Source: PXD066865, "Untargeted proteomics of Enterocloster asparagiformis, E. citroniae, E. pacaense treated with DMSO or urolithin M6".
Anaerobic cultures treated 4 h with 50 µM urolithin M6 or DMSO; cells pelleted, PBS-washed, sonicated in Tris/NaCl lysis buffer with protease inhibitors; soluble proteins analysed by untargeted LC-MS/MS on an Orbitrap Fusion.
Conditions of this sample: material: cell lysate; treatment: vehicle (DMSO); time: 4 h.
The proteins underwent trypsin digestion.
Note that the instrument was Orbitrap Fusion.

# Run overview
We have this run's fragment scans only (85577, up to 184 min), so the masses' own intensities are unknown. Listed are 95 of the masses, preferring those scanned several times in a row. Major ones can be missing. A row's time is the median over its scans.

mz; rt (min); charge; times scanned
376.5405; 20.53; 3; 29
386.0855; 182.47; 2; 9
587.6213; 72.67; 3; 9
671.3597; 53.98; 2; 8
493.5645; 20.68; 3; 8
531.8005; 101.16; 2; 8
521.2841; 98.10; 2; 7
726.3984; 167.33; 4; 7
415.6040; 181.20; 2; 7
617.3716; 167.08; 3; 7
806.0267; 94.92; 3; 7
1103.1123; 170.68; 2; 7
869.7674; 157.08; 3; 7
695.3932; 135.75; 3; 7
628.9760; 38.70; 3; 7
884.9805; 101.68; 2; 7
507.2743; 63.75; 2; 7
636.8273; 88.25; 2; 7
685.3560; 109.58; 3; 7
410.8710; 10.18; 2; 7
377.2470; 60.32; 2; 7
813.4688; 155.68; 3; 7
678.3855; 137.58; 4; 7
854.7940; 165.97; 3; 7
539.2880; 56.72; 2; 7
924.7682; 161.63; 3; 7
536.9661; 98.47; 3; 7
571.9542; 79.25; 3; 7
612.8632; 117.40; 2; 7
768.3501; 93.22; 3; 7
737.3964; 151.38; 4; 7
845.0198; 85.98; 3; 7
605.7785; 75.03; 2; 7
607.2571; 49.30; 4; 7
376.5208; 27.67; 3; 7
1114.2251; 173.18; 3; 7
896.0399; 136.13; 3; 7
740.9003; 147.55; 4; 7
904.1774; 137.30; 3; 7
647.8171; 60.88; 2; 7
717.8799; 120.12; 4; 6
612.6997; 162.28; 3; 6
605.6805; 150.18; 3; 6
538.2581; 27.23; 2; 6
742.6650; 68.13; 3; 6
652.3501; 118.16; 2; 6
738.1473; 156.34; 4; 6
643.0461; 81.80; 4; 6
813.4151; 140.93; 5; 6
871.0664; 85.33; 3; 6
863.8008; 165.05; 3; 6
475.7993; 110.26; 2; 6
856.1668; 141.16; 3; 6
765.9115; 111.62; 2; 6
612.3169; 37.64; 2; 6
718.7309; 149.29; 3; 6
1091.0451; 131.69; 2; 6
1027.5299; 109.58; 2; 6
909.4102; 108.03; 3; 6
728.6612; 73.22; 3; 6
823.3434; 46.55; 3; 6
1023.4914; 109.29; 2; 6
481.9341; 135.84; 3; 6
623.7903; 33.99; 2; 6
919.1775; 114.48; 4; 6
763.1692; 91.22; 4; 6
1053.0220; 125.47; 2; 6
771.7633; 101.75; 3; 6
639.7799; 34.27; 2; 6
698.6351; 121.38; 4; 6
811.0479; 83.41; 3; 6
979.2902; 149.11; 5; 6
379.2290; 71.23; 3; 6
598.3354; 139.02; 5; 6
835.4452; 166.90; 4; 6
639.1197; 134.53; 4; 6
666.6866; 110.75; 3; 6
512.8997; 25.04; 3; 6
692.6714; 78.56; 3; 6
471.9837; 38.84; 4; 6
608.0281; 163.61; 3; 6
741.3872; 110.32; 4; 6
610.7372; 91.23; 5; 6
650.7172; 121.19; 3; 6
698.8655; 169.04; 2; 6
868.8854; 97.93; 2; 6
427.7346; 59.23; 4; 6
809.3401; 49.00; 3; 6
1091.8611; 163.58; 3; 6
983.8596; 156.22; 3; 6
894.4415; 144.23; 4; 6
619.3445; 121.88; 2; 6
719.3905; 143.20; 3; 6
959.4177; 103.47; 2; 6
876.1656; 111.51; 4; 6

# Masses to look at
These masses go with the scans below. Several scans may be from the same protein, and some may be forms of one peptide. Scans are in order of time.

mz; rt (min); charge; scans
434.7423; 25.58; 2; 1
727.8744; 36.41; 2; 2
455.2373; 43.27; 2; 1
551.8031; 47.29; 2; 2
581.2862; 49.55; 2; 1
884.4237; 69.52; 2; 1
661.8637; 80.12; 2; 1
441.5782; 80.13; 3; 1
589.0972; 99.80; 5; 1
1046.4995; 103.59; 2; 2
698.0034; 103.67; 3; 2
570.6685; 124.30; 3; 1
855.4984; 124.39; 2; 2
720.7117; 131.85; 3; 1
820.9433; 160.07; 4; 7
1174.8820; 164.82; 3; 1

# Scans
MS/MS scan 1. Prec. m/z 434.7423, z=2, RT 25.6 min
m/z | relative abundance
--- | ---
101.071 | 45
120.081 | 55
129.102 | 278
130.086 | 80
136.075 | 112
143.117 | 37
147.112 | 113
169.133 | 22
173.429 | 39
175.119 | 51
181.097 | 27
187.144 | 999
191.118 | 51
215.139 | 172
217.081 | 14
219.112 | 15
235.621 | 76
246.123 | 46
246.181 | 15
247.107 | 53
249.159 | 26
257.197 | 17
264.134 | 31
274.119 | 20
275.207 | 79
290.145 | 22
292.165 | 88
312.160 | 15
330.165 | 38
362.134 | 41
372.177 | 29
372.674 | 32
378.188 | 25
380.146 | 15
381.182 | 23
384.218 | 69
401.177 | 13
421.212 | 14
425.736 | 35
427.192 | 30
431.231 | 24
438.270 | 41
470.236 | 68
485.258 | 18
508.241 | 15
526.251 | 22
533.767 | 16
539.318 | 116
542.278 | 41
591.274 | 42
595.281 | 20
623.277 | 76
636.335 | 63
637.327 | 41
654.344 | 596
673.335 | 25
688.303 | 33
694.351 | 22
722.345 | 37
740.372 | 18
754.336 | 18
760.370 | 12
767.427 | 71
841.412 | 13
Marked peaks: y1 +K 147.112; y2 +K 275.207; y3 +Y 438.270; y4 +T 539.318; y5 +D 654.344; y6 +L 767.427; y6++ 384.218; b2 +TL 215.139; b3 +D 330.165; y1-H2O 129.102; y1-NH3 130.086; y2-H2O 257.197; y5-H2O 636.335; a2 187.144; precursor-H2O++ 425.736; DT internal 217.081; YK internal 292.165; DTY-H2O internal 362.134; DTY internal 380.146; DTYK internal 508.241; imm. Y 136.075
Putative IDs: {"TLDTYKK": 0.99}

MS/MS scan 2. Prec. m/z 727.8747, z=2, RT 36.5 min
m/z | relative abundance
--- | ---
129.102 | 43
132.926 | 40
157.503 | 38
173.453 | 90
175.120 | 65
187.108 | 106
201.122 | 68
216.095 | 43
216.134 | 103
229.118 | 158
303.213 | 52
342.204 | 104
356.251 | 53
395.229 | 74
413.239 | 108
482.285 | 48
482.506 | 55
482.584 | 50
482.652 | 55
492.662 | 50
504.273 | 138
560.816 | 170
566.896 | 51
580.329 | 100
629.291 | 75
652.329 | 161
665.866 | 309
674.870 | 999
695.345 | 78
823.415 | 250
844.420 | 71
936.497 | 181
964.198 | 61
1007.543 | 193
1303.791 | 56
Marked peaks: -
Putative IDs: unidentified

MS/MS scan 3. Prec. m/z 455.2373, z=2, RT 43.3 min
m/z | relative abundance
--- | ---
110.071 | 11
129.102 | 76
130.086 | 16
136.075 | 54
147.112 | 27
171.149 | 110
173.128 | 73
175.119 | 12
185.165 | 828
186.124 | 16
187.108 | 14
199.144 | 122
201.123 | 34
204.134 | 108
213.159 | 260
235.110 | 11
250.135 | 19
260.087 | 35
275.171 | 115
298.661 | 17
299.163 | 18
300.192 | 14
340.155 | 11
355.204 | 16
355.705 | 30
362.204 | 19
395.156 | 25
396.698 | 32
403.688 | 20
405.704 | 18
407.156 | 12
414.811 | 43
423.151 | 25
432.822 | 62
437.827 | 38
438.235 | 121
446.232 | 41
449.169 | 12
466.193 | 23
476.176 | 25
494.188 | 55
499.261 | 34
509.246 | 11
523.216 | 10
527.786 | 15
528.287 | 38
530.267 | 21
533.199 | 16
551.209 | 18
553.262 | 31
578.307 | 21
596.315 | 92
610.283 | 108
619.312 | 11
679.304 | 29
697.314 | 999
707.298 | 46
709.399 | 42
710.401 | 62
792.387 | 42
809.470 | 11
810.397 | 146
Marked peaks: y1 +K 147.112; y2 +G 204.134; y3 +A 275.171; y4 +Y 438.235; y5 +D 553.262; y6 +G 610.283; y7 +S 697.314; y8 +L 810.397; y8++ 405.704; b2 +VL 213.159; b3 +S 300.192; y1-H2O 129.102; y1-NH3 130.086; y2-H2O 186.124; y2-NH3 187.108; y7-H2O 679.304; y7-H2O++ 340.155; y8-H2O 792.387; y8-H2O++ 396.698; a2 185.165; precursor-H2O++ 446.232; LS-CO internal 173.128; LS internal 201.123; YA internal 235.110; SGD internal 260.087; GDYA internal 407.156; SGDY internal 423.151; imm. Y 136.075
Putative IDs: {"VLSGDYAGK": 0.99}

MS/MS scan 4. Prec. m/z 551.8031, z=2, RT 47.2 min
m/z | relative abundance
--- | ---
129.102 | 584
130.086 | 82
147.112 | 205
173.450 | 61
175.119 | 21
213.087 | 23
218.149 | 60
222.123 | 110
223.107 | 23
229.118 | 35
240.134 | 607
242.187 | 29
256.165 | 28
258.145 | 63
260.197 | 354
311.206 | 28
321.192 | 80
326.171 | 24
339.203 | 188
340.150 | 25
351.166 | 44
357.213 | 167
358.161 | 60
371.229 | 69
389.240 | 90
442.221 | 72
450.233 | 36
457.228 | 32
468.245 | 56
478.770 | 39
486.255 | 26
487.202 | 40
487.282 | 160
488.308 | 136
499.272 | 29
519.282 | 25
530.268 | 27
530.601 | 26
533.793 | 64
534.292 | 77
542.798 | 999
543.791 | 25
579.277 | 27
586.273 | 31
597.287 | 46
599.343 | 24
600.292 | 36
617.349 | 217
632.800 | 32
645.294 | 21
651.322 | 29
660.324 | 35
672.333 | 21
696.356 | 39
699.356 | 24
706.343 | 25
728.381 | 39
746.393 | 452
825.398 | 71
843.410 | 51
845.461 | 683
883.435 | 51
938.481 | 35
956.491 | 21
Marked peaks: y1 +K 147.112; y2 +L 260.197; y3 +E 389.240; y4 +V 488.308; y5 +E 617.349; y6 +E 746.393; y7 +V 845.461; y8++ +K 487.282; b2 +EK 258.145; b3 +V 357.213; b4 +E 486.255; b7 +EVE 843.410; b8 +L 956.491; y1-H2O 129.102; y1-NH3 130.086; y2-H2O 242.187; y3-H2O 371.229; y5-H2O 599.343; y6-H2O 728.381; y8-NH3++ 478.770; b2-H2O 240.134; b3-H2O 339.203; b4-H2O 468.245; b5-H2O 597.287; b6-H2O 696.356; b7-H2O 825.398; b8-H2O 938.481; precursor-H2O++ 542.798; VE internal 229.118; VEE-H2O internal 340.150; VEE internal 358.161; VEEV internal 457.228; EEVE internal 487.202
Putative IDs: {"EKVEEVELK": 0.99}

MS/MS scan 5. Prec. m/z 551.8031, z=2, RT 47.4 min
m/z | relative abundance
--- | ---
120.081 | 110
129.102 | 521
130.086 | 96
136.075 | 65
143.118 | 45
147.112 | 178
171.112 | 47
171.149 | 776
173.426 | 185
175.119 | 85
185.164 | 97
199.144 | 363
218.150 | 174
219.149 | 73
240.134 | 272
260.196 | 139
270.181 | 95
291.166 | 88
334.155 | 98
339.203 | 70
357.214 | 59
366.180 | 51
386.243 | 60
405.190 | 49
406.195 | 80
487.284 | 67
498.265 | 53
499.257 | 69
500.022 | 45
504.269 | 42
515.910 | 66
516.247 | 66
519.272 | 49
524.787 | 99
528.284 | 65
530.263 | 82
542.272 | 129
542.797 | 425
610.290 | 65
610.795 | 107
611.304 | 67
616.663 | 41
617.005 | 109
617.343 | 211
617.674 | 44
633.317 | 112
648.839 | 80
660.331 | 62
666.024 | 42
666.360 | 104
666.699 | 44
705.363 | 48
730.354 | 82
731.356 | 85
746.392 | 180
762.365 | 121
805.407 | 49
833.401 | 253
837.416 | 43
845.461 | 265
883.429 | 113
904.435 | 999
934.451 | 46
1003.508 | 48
Same precursor as scan 4 and at about the same time. Recurring here: that scan's b3, y1, y2, y5, y6, y7 and y8++.
Marked peaks: y1 +K 147.112; y2 +L 260.196; y5 +EVE 617.343; y6 +E 746.392; y7 +V 845.461; y8++ +K 487.284; b3 +EKV 357.214; y1-H2O 129.102; y1-NH3 130.086; b2-H2O 240.134; b3-H2O 339.203; precursor-H2O++ 542.797
Putative IDs: {"EKVEEVELK": 0.99}

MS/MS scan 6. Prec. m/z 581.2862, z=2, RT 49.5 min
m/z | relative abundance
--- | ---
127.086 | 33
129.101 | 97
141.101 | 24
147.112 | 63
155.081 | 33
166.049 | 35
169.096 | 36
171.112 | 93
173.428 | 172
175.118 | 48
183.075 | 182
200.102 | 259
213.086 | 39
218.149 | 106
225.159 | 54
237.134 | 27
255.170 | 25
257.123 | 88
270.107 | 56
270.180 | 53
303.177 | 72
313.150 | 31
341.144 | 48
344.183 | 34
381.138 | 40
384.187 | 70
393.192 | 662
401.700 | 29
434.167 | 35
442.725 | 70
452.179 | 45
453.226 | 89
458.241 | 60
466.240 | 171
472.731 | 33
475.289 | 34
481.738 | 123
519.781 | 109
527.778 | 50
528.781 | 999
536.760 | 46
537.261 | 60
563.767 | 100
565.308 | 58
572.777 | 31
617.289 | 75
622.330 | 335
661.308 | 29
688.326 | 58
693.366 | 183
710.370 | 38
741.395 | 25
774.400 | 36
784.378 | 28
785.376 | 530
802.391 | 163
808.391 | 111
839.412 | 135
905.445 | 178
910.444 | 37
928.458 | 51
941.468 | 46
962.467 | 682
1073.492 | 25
Marked peaks: y1 +R 175.118; y3 +GA 303.177; y4 +Y 466.240; y5 +V 565.308; y6 +G 622.330; y7 +A 693.366; y8 +D 808.391; y9 +P 905.445; y9++ 453.226; y10 +G 962.467; y10++ 481.738; b2 +AQ 200.102; b3 +G 257.123; y10-H2O++ 472.731; y11-NH3 1073.492; y11-H2O++ 536.760; b2-NH3 183.075; b5-NH3 452.179; precursor-NH3++ 572.777; GPD internal 270.107; GPDA internal 341.144; y11-H2O++ isotope 537.261
Putative IDs: {"AQGPDAGVYGAR": 0.99}

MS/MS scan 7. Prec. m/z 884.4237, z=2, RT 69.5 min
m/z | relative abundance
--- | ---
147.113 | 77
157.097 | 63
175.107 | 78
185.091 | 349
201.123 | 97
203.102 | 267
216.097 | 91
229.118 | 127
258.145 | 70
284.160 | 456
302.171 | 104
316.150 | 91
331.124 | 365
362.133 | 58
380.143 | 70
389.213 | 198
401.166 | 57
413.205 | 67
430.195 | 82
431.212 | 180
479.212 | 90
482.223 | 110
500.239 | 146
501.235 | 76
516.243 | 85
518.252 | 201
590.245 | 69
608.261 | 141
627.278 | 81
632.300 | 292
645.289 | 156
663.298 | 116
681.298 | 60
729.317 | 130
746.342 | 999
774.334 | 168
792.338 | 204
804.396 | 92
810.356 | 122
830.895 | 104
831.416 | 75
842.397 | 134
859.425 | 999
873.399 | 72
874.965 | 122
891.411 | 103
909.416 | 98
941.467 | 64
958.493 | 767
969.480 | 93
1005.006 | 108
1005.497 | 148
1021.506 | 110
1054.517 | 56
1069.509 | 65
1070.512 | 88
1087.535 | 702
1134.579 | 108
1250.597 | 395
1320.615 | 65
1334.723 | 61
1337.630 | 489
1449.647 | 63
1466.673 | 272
Marked peaks: y1 +K 147.113; y3 +NQ 389.213; y5 +NE 632.300; y6 +N 746.342; y7 +I 859.425; y8 +V 958.493; y9 +E 1087.535; y11 +SY 1337.630; y12 +E 1466.673; b2 +TT 203.102; b3 +V 302.171; b4 +E 431.212; b7 +SYE 810.356; b8 +V 909.416; b11 +INN 1250.597; y2-NH3 258.145; y4-NH3 501.235; y6-NH3 729.317; y7-NH3 842.397; y8-NH3 941.467; y9-NH3 1070.512; y11-NH3 1320.615; y12-NH3 1449.647; b2-H2O 185.091; b3-H2O 284.160; b4-H2O 413.205; b5-H2O 500.239; b6-H2O 663.298; b7-H2O 792.338; b8-H2O 891.411; a2 175.107; TV internal 201.123; VE internal 229.118; VES internal 316.150; ESY-H2O internal 362.133; ESY internal 380.143; VESY internal 479.212
Putative IDs: {"TTVESYEVINNENQK": 0.99}

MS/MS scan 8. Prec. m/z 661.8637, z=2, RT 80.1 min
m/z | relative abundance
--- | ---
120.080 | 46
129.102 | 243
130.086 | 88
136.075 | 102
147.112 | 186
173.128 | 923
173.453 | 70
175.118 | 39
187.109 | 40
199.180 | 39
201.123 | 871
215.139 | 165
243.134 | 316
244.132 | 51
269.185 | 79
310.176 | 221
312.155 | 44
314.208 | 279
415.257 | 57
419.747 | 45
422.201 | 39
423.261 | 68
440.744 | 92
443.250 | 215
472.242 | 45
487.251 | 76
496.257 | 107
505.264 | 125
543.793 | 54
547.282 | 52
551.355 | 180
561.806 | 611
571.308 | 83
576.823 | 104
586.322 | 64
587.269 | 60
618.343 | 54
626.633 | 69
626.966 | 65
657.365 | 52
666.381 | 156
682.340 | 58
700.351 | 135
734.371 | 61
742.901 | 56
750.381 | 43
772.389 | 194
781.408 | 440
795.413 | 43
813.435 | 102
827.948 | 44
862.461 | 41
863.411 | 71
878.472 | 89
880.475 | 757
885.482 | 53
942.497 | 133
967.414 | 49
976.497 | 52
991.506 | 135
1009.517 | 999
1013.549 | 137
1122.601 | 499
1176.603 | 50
Marked peaks: y1 +K 147.112; y2 +Y 310.176; y3 +I 423.261; y4 +K 551.355; y5 +D 666.381; y6 +D 781.408; y7 +V 880.475; y7++ 440.744; y8 +E 1009.517; y8++ 505.264; y9 +I 1122.601; y9++ 561.806; y10++ +L 618.343; b2 +SL 201.123; b3 +I 314.208; b4 +E 443.250; b9 1013.549; b10 +Y 1176.603; y1-H2O 129.102; y1-NH3 130.086; y7-H2O 862.461; y8-H2O 991.506; y8-H2O++ 496.257; a2 173.128; a4 415.257; IE-CO internal 215.139; IE internal 243.134; DDKI internal 472.242; imm. Y 136.075
Putative IDs: {"SLIEVDDKIYK": 0.99}

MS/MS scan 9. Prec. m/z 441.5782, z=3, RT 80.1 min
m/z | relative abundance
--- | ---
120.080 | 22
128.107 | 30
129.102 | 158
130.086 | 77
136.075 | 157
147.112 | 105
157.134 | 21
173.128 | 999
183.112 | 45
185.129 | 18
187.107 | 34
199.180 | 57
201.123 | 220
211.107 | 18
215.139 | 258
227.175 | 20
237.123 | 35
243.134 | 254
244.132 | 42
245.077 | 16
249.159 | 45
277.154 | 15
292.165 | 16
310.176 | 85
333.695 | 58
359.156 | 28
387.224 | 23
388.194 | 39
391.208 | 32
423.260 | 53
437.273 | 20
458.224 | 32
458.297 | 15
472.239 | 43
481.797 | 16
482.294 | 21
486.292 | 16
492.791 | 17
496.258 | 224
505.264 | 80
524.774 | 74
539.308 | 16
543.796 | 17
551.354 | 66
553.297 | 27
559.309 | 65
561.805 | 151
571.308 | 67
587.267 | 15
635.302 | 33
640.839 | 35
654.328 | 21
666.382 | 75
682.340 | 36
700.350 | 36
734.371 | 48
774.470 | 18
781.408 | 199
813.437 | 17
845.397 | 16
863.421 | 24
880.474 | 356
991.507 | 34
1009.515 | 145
Same neutral mass as scan 8, in a different charge state and at about the same time. The peaks in common include scan 8's y3, y4, y5, y6, y7, y8, y8++ and y9++.
Marked peaks: y1 +K 147.112; y2 +Y 310.176; y3 +I 423.260; y4 +K 551.354; y5 +D 666.382; y5++ 333.695; y6 +D 781.408; y6++ 391.208; y7 +V 880.474; y8 +E 1009.515; y8++ 505.264; y9++ +I 561.805; b2 +SL 201.123; y1-H2O 129.102; y1-NH3 130.086; y2-H2O 292.165; y8-H2O 991.507; y8-H2O++ 496.258; y9-NH3++ 553.297; b2-H2O 183.112; a2 173.128; LI-CO internal 199.180; IE-CO internal 215.139; LI internal 227.175; IE internal 243.134; IY-CO internal 249.159; IY internal 277.154; DDK internal 359.156; VDDK internal 458.224; DDKI internal 472.239; imm. Y 136.075
Putative IDs: {"SLIEVDDKIYK": 0.99}

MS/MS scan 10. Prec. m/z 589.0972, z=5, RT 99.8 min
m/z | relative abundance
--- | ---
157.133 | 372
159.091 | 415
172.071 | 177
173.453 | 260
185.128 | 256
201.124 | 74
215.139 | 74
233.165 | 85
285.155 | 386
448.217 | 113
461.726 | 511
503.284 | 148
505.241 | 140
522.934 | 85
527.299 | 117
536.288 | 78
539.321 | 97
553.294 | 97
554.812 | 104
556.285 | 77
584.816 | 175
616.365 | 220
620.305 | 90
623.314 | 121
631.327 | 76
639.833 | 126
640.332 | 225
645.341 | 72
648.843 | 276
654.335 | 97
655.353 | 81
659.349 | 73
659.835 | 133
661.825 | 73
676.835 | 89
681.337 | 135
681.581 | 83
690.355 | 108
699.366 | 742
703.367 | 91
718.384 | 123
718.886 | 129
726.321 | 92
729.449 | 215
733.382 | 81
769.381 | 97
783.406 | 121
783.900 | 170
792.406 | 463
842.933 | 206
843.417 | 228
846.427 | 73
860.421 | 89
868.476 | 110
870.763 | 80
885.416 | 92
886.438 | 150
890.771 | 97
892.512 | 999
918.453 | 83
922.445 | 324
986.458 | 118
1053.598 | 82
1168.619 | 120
Marked peaks: y4 539.321; y5 +D 654.335; y7 +TL 868.476; y9 +GK 1053.598; y9++ 527.299; y10 +D 1168.619; y10++ 584.816; y11++ +Q 648.843; y12++ +T 699.366; y13++ +W 792.406; y14++ +T 842.933; y15++ +S 886.438; y23+++ 890.771; b2 +LA 185.128; y11-H2O++ 639.833; y11-NH3++ 640.332; y13-H2O++ 783.406; y13-NH3++ 783.900; b6-H2O 553.294; b7-H2O 690.355; b12-H2O++ 620.305; a2 157.133; TL internal 215.139; imm. W 159.091
Putative IDs: {"LASGELHVFDTSTWTQDGKTLDTYKK": 0.90}

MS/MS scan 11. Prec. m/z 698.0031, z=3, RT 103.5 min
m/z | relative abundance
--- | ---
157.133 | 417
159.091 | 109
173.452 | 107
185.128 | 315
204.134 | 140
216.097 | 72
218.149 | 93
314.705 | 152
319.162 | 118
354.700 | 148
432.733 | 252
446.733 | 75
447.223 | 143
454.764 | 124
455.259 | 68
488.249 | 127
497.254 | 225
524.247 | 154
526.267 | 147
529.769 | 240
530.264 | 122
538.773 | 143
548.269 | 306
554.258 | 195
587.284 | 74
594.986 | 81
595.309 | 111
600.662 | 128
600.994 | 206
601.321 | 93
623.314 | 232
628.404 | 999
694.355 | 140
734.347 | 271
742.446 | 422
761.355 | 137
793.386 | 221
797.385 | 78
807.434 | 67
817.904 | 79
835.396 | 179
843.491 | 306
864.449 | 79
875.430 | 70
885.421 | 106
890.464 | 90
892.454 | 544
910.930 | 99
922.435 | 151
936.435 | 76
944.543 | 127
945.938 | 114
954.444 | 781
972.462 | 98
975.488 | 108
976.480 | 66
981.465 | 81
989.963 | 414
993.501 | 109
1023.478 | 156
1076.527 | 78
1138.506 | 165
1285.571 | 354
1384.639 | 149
Compared with scan 10, this peptide measures about 849.46 Da lighter. The peaks in common include scan 10's b2. Moved by the same mass: that scan's y9 to 204.134 (y2 here), y10 to 319.162 (y3 here).
Marked peaks: y2 +GK 204.134; y3 +D 319.162; y4 +Q 447.223; y5 +T 548.269; y6 +W 734.347; y7 +T 835.396; y8 +S 922.435; y9 +T 1023.478; y10 +D 1138.506; y11 +F 1285.571; y12 +V 1384.639; y13++ +H 761.355; y14++ +L 817.904; y16++ +GE 910.930; y17++ +S 954.444; y18++ +A 989.963; b2 +LA 185.128; b8 807.434; y5-H2O 530.264; y17-NH3++ 945.938; b10-H2O++ 526.267; b17-NH3++ 936.435; a2 157.133; ASG internal 216.097; imm. W 159.091
Putative IDs: {"LASGELHVFDTSTWTQDGK": 0.99}

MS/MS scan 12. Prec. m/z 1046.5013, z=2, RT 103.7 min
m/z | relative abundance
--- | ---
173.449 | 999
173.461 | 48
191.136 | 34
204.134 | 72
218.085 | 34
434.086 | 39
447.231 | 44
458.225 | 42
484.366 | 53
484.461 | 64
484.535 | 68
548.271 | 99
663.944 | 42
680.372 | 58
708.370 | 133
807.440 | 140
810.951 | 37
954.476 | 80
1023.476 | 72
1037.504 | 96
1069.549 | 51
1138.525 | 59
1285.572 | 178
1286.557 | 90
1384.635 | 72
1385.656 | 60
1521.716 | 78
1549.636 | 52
Same neutral mass as scan 11, at another charge and at about the same time. Recurring here: scan 11's b8, y2, y5, y9, y11 and y12.
Marked peaks: y2 +GK 204.134; y5 +TQD 548.271; y9 1023.476; y11 +FD 1285.572; y12 +V 1384.635; y13 +H 1521.716; b5 458.225; b7 +LH 708.370; b8 +V 807.440; b10 +FD 1069.549; a7 680.372; precursor-H2O++ 1037.504
Putative IDs: {"LASGELHVFDTSTWTQDGK": 0.90}

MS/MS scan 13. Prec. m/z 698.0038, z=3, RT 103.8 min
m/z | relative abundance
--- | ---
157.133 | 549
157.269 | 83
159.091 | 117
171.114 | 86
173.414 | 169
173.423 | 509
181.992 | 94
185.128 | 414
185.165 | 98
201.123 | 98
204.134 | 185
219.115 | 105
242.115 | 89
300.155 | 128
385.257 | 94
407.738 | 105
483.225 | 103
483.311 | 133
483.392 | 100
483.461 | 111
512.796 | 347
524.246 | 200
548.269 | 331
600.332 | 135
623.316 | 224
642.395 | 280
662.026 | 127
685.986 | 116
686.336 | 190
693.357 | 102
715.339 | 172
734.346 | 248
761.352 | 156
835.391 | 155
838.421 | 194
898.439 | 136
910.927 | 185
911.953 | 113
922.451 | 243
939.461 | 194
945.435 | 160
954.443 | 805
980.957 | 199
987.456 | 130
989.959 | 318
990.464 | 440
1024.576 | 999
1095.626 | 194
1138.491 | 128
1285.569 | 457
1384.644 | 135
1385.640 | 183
The same neutral mass as scan 12, in a different charge state and at about the same time. Recurring here: that scan's y2, y5, y11 and y12.
Marked peaks: y2 +GK 204.134; y5 +TQD 548.269; y6 +W 734.346; y7 +T 835.391; y10 +DTS 1138.491; y11 +F 1285.569; y12 +V 1384.644; y13++ +H 761.352; y16++ +GEL 910.927; y17++ +S 954.443; y18++ +A 989.959; b2 +LA 185.128; y17-H2O++ 945.435; y18-H2O++ 980.957; a2 157.133; GEL internal 300.155; imm. W 159.091; y18++ isotope 990.464; y12 isotope 1385.640
Putative IDs: {"LASGELHVFDTSTWTQDGK": 0.99}

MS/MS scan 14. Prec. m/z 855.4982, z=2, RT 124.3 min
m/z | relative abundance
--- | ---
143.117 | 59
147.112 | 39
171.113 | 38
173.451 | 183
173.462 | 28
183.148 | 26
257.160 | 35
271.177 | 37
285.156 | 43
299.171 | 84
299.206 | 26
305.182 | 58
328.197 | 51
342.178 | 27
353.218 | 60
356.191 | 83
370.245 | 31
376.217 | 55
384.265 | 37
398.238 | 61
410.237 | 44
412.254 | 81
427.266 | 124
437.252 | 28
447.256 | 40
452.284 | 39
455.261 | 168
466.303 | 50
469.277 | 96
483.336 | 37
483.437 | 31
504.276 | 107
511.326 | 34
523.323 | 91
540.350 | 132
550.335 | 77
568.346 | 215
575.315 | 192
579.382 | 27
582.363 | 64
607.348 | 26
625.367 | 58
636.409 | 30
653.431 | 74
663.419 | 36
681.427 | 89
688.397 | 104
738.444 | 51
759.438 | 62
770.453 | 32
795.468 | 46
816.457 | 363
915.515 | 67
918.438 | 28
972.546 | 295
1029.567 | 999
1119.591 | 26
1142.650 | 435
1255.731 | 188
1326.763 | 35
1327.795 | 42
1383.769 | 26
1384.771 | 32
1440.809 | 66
Marked peaks: y1 +K 147.112; y3 +SA 305.182; y4 +A 376.217; y5 +A 447.256; y6 +G 504.276; y7 +A 575.315; y8 +I 688.397; y9 +A 759.438; y10 +G 816.457; y11 +V 915.515; y12 +G 972.546; y13 +G 1029.567; y14 +L 1142.650; y15 +L 1255.731; y16 +A 1326.763; y17 +G 1383.769; y18 +G 1440.809; y19++ +V 770.453; b2 +GI 171.113; b6 455.261; b7 +L 568.346; b8 +L 681.427; b9 +G 738.444; b10 +G 795.468; b6-H2O 437.252; b7-H2O 550.335; b8-H2O 663.419; a2 143.117; a6 427.266; a7 540.350; a8 653.431; VGGA internal 285.156; GGAL internal 299.171; y17 isotope 1384.771
Putative IDs: {"GIVGGALLGGVGAIAGAASAK": 0.99}

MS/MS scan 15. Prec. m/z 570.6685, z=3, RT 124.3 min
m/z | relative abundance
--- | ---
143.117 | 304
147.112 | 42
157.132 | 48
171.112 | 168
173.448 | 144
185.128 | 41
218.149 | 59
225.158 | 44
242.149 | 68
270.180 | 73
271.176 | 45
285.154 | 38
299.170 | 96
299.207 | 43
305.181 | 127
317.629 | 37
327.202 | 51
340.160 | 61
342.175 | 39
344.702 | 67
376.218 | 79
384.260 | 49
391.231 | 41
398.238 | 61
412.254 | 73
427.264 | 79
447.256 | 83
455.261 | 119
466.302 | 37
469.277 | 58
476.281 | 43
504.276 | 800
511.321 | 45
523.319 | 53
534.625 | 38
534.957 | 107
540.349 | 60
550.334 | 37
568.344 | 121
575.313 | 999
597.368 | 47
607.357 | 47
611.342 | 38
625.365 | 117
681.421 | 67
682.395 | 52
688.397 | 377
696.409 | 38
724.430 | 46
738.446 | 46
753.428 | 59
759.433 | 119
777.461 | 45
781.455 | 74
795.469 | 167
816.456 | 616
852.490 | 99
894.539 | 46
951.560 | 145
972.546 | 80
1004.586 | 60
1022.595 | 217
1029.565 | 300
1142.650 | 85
Same neutral mass as scan 14, at another charge and at about the same time. Shared peaks include scan 14's y6, y7, y8, y9, y10, y12, y13 and y14.
Marked peaks: y1 +K 147.112; y2 +A 218.149; y3 +S 305.181; y4 +A 376.218; y5 +A 447.256; y6 +G 504.276; y7 +A 575.313; y8 +I 688.397; y8++ 344.702; y9 +A 759.433; y10 +G 816.456; y12 +GV 972.546; y13 +G 1029.565; y14 +L 1142.650; b2 +GI 171.112; b3 +V 270.180; b4 +G 327.202; b6 +GA 455.261; b7 +L 568.344; b8 +L 681.421; b9 +G 738.446; b10 +G 795.469; b11 +V 894.539; b12 +G 951.560; b13 +A 1022.595; b7-H2O 550.334; b10-H2O 777.461; b13-H2O 1004.586; a2 143.117; a4 299.207; a6 427.264; a7 540.349; AL-CO internal 157.132; AL internal 185.128; GAL internal 242.149; VGGA internal 285.154; GGAL internal 299.170
Putative IDs: {"GIVGGALLGGVGAIAGAASAK": 0.99}

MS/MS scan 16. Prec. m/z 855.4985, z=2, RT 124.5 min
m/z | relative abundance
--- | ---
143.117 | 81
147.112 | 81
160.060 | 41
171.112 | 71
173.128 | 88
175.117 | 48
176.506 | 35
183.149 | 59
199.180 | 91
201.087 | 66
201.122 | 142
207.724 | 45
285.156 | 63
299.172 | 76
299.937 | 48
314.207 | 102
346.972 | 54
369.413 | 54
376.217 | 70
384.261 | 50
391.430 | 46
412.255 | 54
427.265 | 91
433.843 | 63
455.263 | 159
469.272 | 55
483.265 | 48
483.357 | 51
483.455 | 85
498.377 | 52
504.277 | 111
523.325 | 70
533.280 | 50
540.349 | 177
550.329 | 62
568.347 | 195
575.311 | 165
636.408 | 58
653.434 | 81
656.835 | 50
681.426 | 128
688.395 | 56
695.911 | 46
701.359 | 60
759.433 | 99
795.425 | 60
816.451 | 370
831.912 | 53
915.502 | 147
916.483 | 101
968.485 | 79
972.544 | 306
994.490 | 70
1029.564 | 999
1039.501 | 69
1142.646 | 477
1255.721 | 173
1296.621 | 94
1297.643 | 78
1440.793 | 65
The same precursor as scan 14 and at about the same time. Shared peaks include scan 14's y7, y8, y9, y10, y12, y13, y14 and y15.
Marked peaks: y1 +K 147.112; y4 +ASA 376.217; y6 +GA 504.277; y7 +A 575.311; y8 +I 688.395; y9 +A 759.433; y10 +G 816.451; y12 +GV 972.544; y13 +G 1029.564; y14 +L 1142.646; y15 +L 1255.721; b2 +GI 171.112; b6 455.263; b7 +L 568.347; b8 +L 681.426; y2-NH3 201.122; b7-H2O 550.329; a2 143.117; a6 427.265; a7 540.349; a8 653.434; VGGA internal 285.156; GGAL internal 299.172
Putative IDs: {"GIVGGALLGGVGAIAGAASAK": 0.99}

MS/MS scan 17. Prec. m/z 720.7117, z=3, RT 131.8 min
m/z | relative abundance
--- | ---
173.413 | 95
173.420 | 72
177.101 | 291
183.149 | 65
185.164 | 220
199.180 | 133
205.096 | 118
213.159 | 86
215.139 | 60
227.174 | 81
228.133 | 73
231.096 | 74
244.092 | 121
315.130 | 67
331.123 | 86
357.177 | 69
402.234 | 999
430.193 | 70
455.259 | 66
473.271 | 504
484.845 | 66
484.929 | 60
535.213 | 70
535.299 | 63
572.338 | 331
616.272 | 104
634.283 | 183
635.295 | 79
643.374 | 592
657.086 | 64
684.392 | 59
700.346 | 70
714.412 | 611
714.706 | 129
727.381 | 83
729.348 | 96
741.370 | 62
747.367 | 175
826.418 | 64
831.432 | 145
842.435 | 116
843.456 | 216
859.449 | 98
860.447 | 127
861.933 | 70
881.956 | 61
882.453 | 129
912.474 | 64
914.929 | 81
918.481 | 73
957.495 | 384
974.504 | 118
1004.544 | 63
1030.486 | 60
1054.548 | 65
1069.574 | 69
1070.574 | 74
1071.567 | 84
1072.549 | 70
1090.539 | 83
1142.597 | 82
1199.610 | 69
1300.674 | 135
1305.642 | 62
Marked peaks: y4 402.234; y5 +A 473.271; y6 +V 572.338; y7 +A 643.374; y8 +A 714.412; y9 +E 843.456; y10 +N 957.495; y11 +L 1070.574; y12 +E 1199.610; y13 +T 1300.674; b2 +GF 205.096; b6 535.213; b7 +V 634.283; b8 +L 747.367; b9 +I 860.447; b11 +TE 1090.539; y5-H2O 455.259; y5-H2O++ 228.133; b7-H2O 616.272; b8-H2O 729.348; b9-H2O 842.435; a2 177.101; precursor-H2O+++ 714.706; VL-CO internal 185.164; LI-CO internal 199.180; VL internal 213.159; IT internal 215.139; LI internal 227.174; TE internal 231.096; NE internal 244.092; NEA internal 315.130; SDGA internal 331.123; ELN internal 357.177
Putative IDs: {"GFSDGAVLITELNEAAVAPGTK": 0.99}

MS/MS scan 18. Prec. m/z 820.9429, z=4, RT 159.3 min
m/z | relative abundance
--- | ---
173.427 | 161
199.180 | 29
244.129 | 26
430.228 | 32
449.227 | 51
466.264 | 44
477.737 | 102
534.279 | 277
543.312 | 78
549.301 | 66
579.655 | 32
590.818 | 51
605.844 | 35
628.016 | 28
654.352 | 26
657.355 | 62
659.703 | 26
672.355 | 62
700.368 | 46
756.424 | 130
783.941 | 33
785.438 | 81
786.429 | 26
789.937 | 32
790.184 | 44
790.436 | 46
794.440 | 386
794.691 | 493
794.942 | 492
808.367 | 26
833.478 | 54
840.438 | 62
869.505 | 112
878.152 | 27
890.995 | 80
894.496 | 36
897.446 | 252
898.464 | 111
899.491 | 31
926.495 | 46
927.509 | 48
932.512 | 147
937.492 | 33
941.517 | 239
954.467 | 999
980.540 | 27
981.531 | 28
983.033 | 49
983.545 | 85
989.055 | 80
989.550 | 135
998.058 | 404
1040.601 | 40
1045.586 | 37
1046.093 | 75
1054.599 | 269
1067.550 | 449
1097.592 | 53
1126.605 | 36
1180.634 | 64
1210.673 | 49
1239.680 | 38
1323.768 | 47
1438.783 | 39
Marked peaks: -
Putative IDs: none found

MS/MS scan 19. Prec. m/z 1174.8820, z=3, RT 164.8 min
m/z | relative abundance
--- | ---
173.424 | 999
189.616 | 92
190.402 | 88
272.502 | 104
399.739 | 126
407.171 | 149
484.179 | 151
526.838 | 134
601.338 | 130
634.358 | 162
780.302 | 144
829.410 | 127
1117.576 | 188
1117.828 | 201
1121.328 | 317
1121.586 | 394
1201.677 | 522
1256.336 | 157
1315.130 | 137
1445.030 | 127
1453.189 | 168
Marked peaks: y11 1201.677; y11++ 601.338; y24++ 1315.130; y26++ +YI 1453.189; b7 780.302
Putative IDs: {"DGSDIEYISDGYFHESEFASAPAFDILIDGIK with an M+1 precursor": 0.60, "other": 0.40}

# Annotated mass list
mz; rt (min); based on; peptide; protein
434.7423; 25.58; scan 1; TLDTYKK; BMP family ABC transporter substrate-binding protein (A0AA41FG62)
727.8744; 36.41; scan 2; unknown; -
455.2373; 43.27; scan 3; VLSGDYAGK; Uncharacterized protein (C0DAM2)
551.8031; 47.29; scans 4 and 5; EKVEEVELK; BMP family ABC transporter substrate-binding protein (A0AA41FG62)
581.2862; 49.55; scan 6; AQGPDAGVYGAR; nicotinate phosphoribosyltransferase (A0ABV1DEY6)
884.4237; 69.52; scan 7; TTVESYEVINNENQK; Uncharacterized protein (C0DAM2)
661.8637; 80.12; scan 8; SLIEVDDKIYK; Uncharacterized protein (C0DAM2)
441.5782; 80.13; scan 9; SLIEVDDKIYK; Uncharacterized protein (C0DAM2)
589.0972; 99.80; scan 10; LASGELHVFDTSTWTQDGKTLDTYKK; BMP family ABC transporter substrate-binding protein (A0AA41FG62)
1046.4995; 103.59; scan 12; LASGELHVFDTSTWTQDGK; BMP family ABC transporter substrate-binding protein (A0AA41FG62)
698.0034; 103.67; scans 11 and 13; LASGELHVFDTSTWTQDGK; BMP family ABC transporter substrate-binding protein (A0AA41FG62)
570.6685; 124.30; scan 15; GIVGGALLGGVGAIAGAASAK; Uncharacterized protein (C0DAM2)
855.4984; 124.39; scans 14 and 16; GIVGGALLGGVGAIAGAASAK; Uncharacterized protein (C0DAM2)
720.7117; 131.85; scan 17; GFSDGAVLITELNEAAVAPGTK; BMP family ABC transporter substrate-binding protein (A0AA41FG62)
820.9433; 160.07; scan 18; unknown; -
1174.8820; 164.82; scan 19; DGSDIEYISDGYFHESEFASAPAFDILIDGIK with an M+1 precursor (uncertain); BMP family ABC transporter substrate-binding protein (A0AA41FG62), if the peptide is right

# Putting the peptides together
- Scans 1, 4, 5, 10, 11, 12, 13 and 17: 5 peptides of BMP family ABC transporter substrate-binding protein (ABID13_003432, A0AA41FG62, Enterocloster citroniae). These scans cover residues 334-390 of its 426 residues. Scan 19 may belong here too.
- Scans 3, 7, 8, 9, 14, 15 and 16: 4 peptides of Uncharacterized protein (CLOSTASPAR_06325, C0DAM2, [Clostridium] asparagiforme). These scans cover residues 7-15, 40-54, 63-83 and 100-110 of its 117 residues.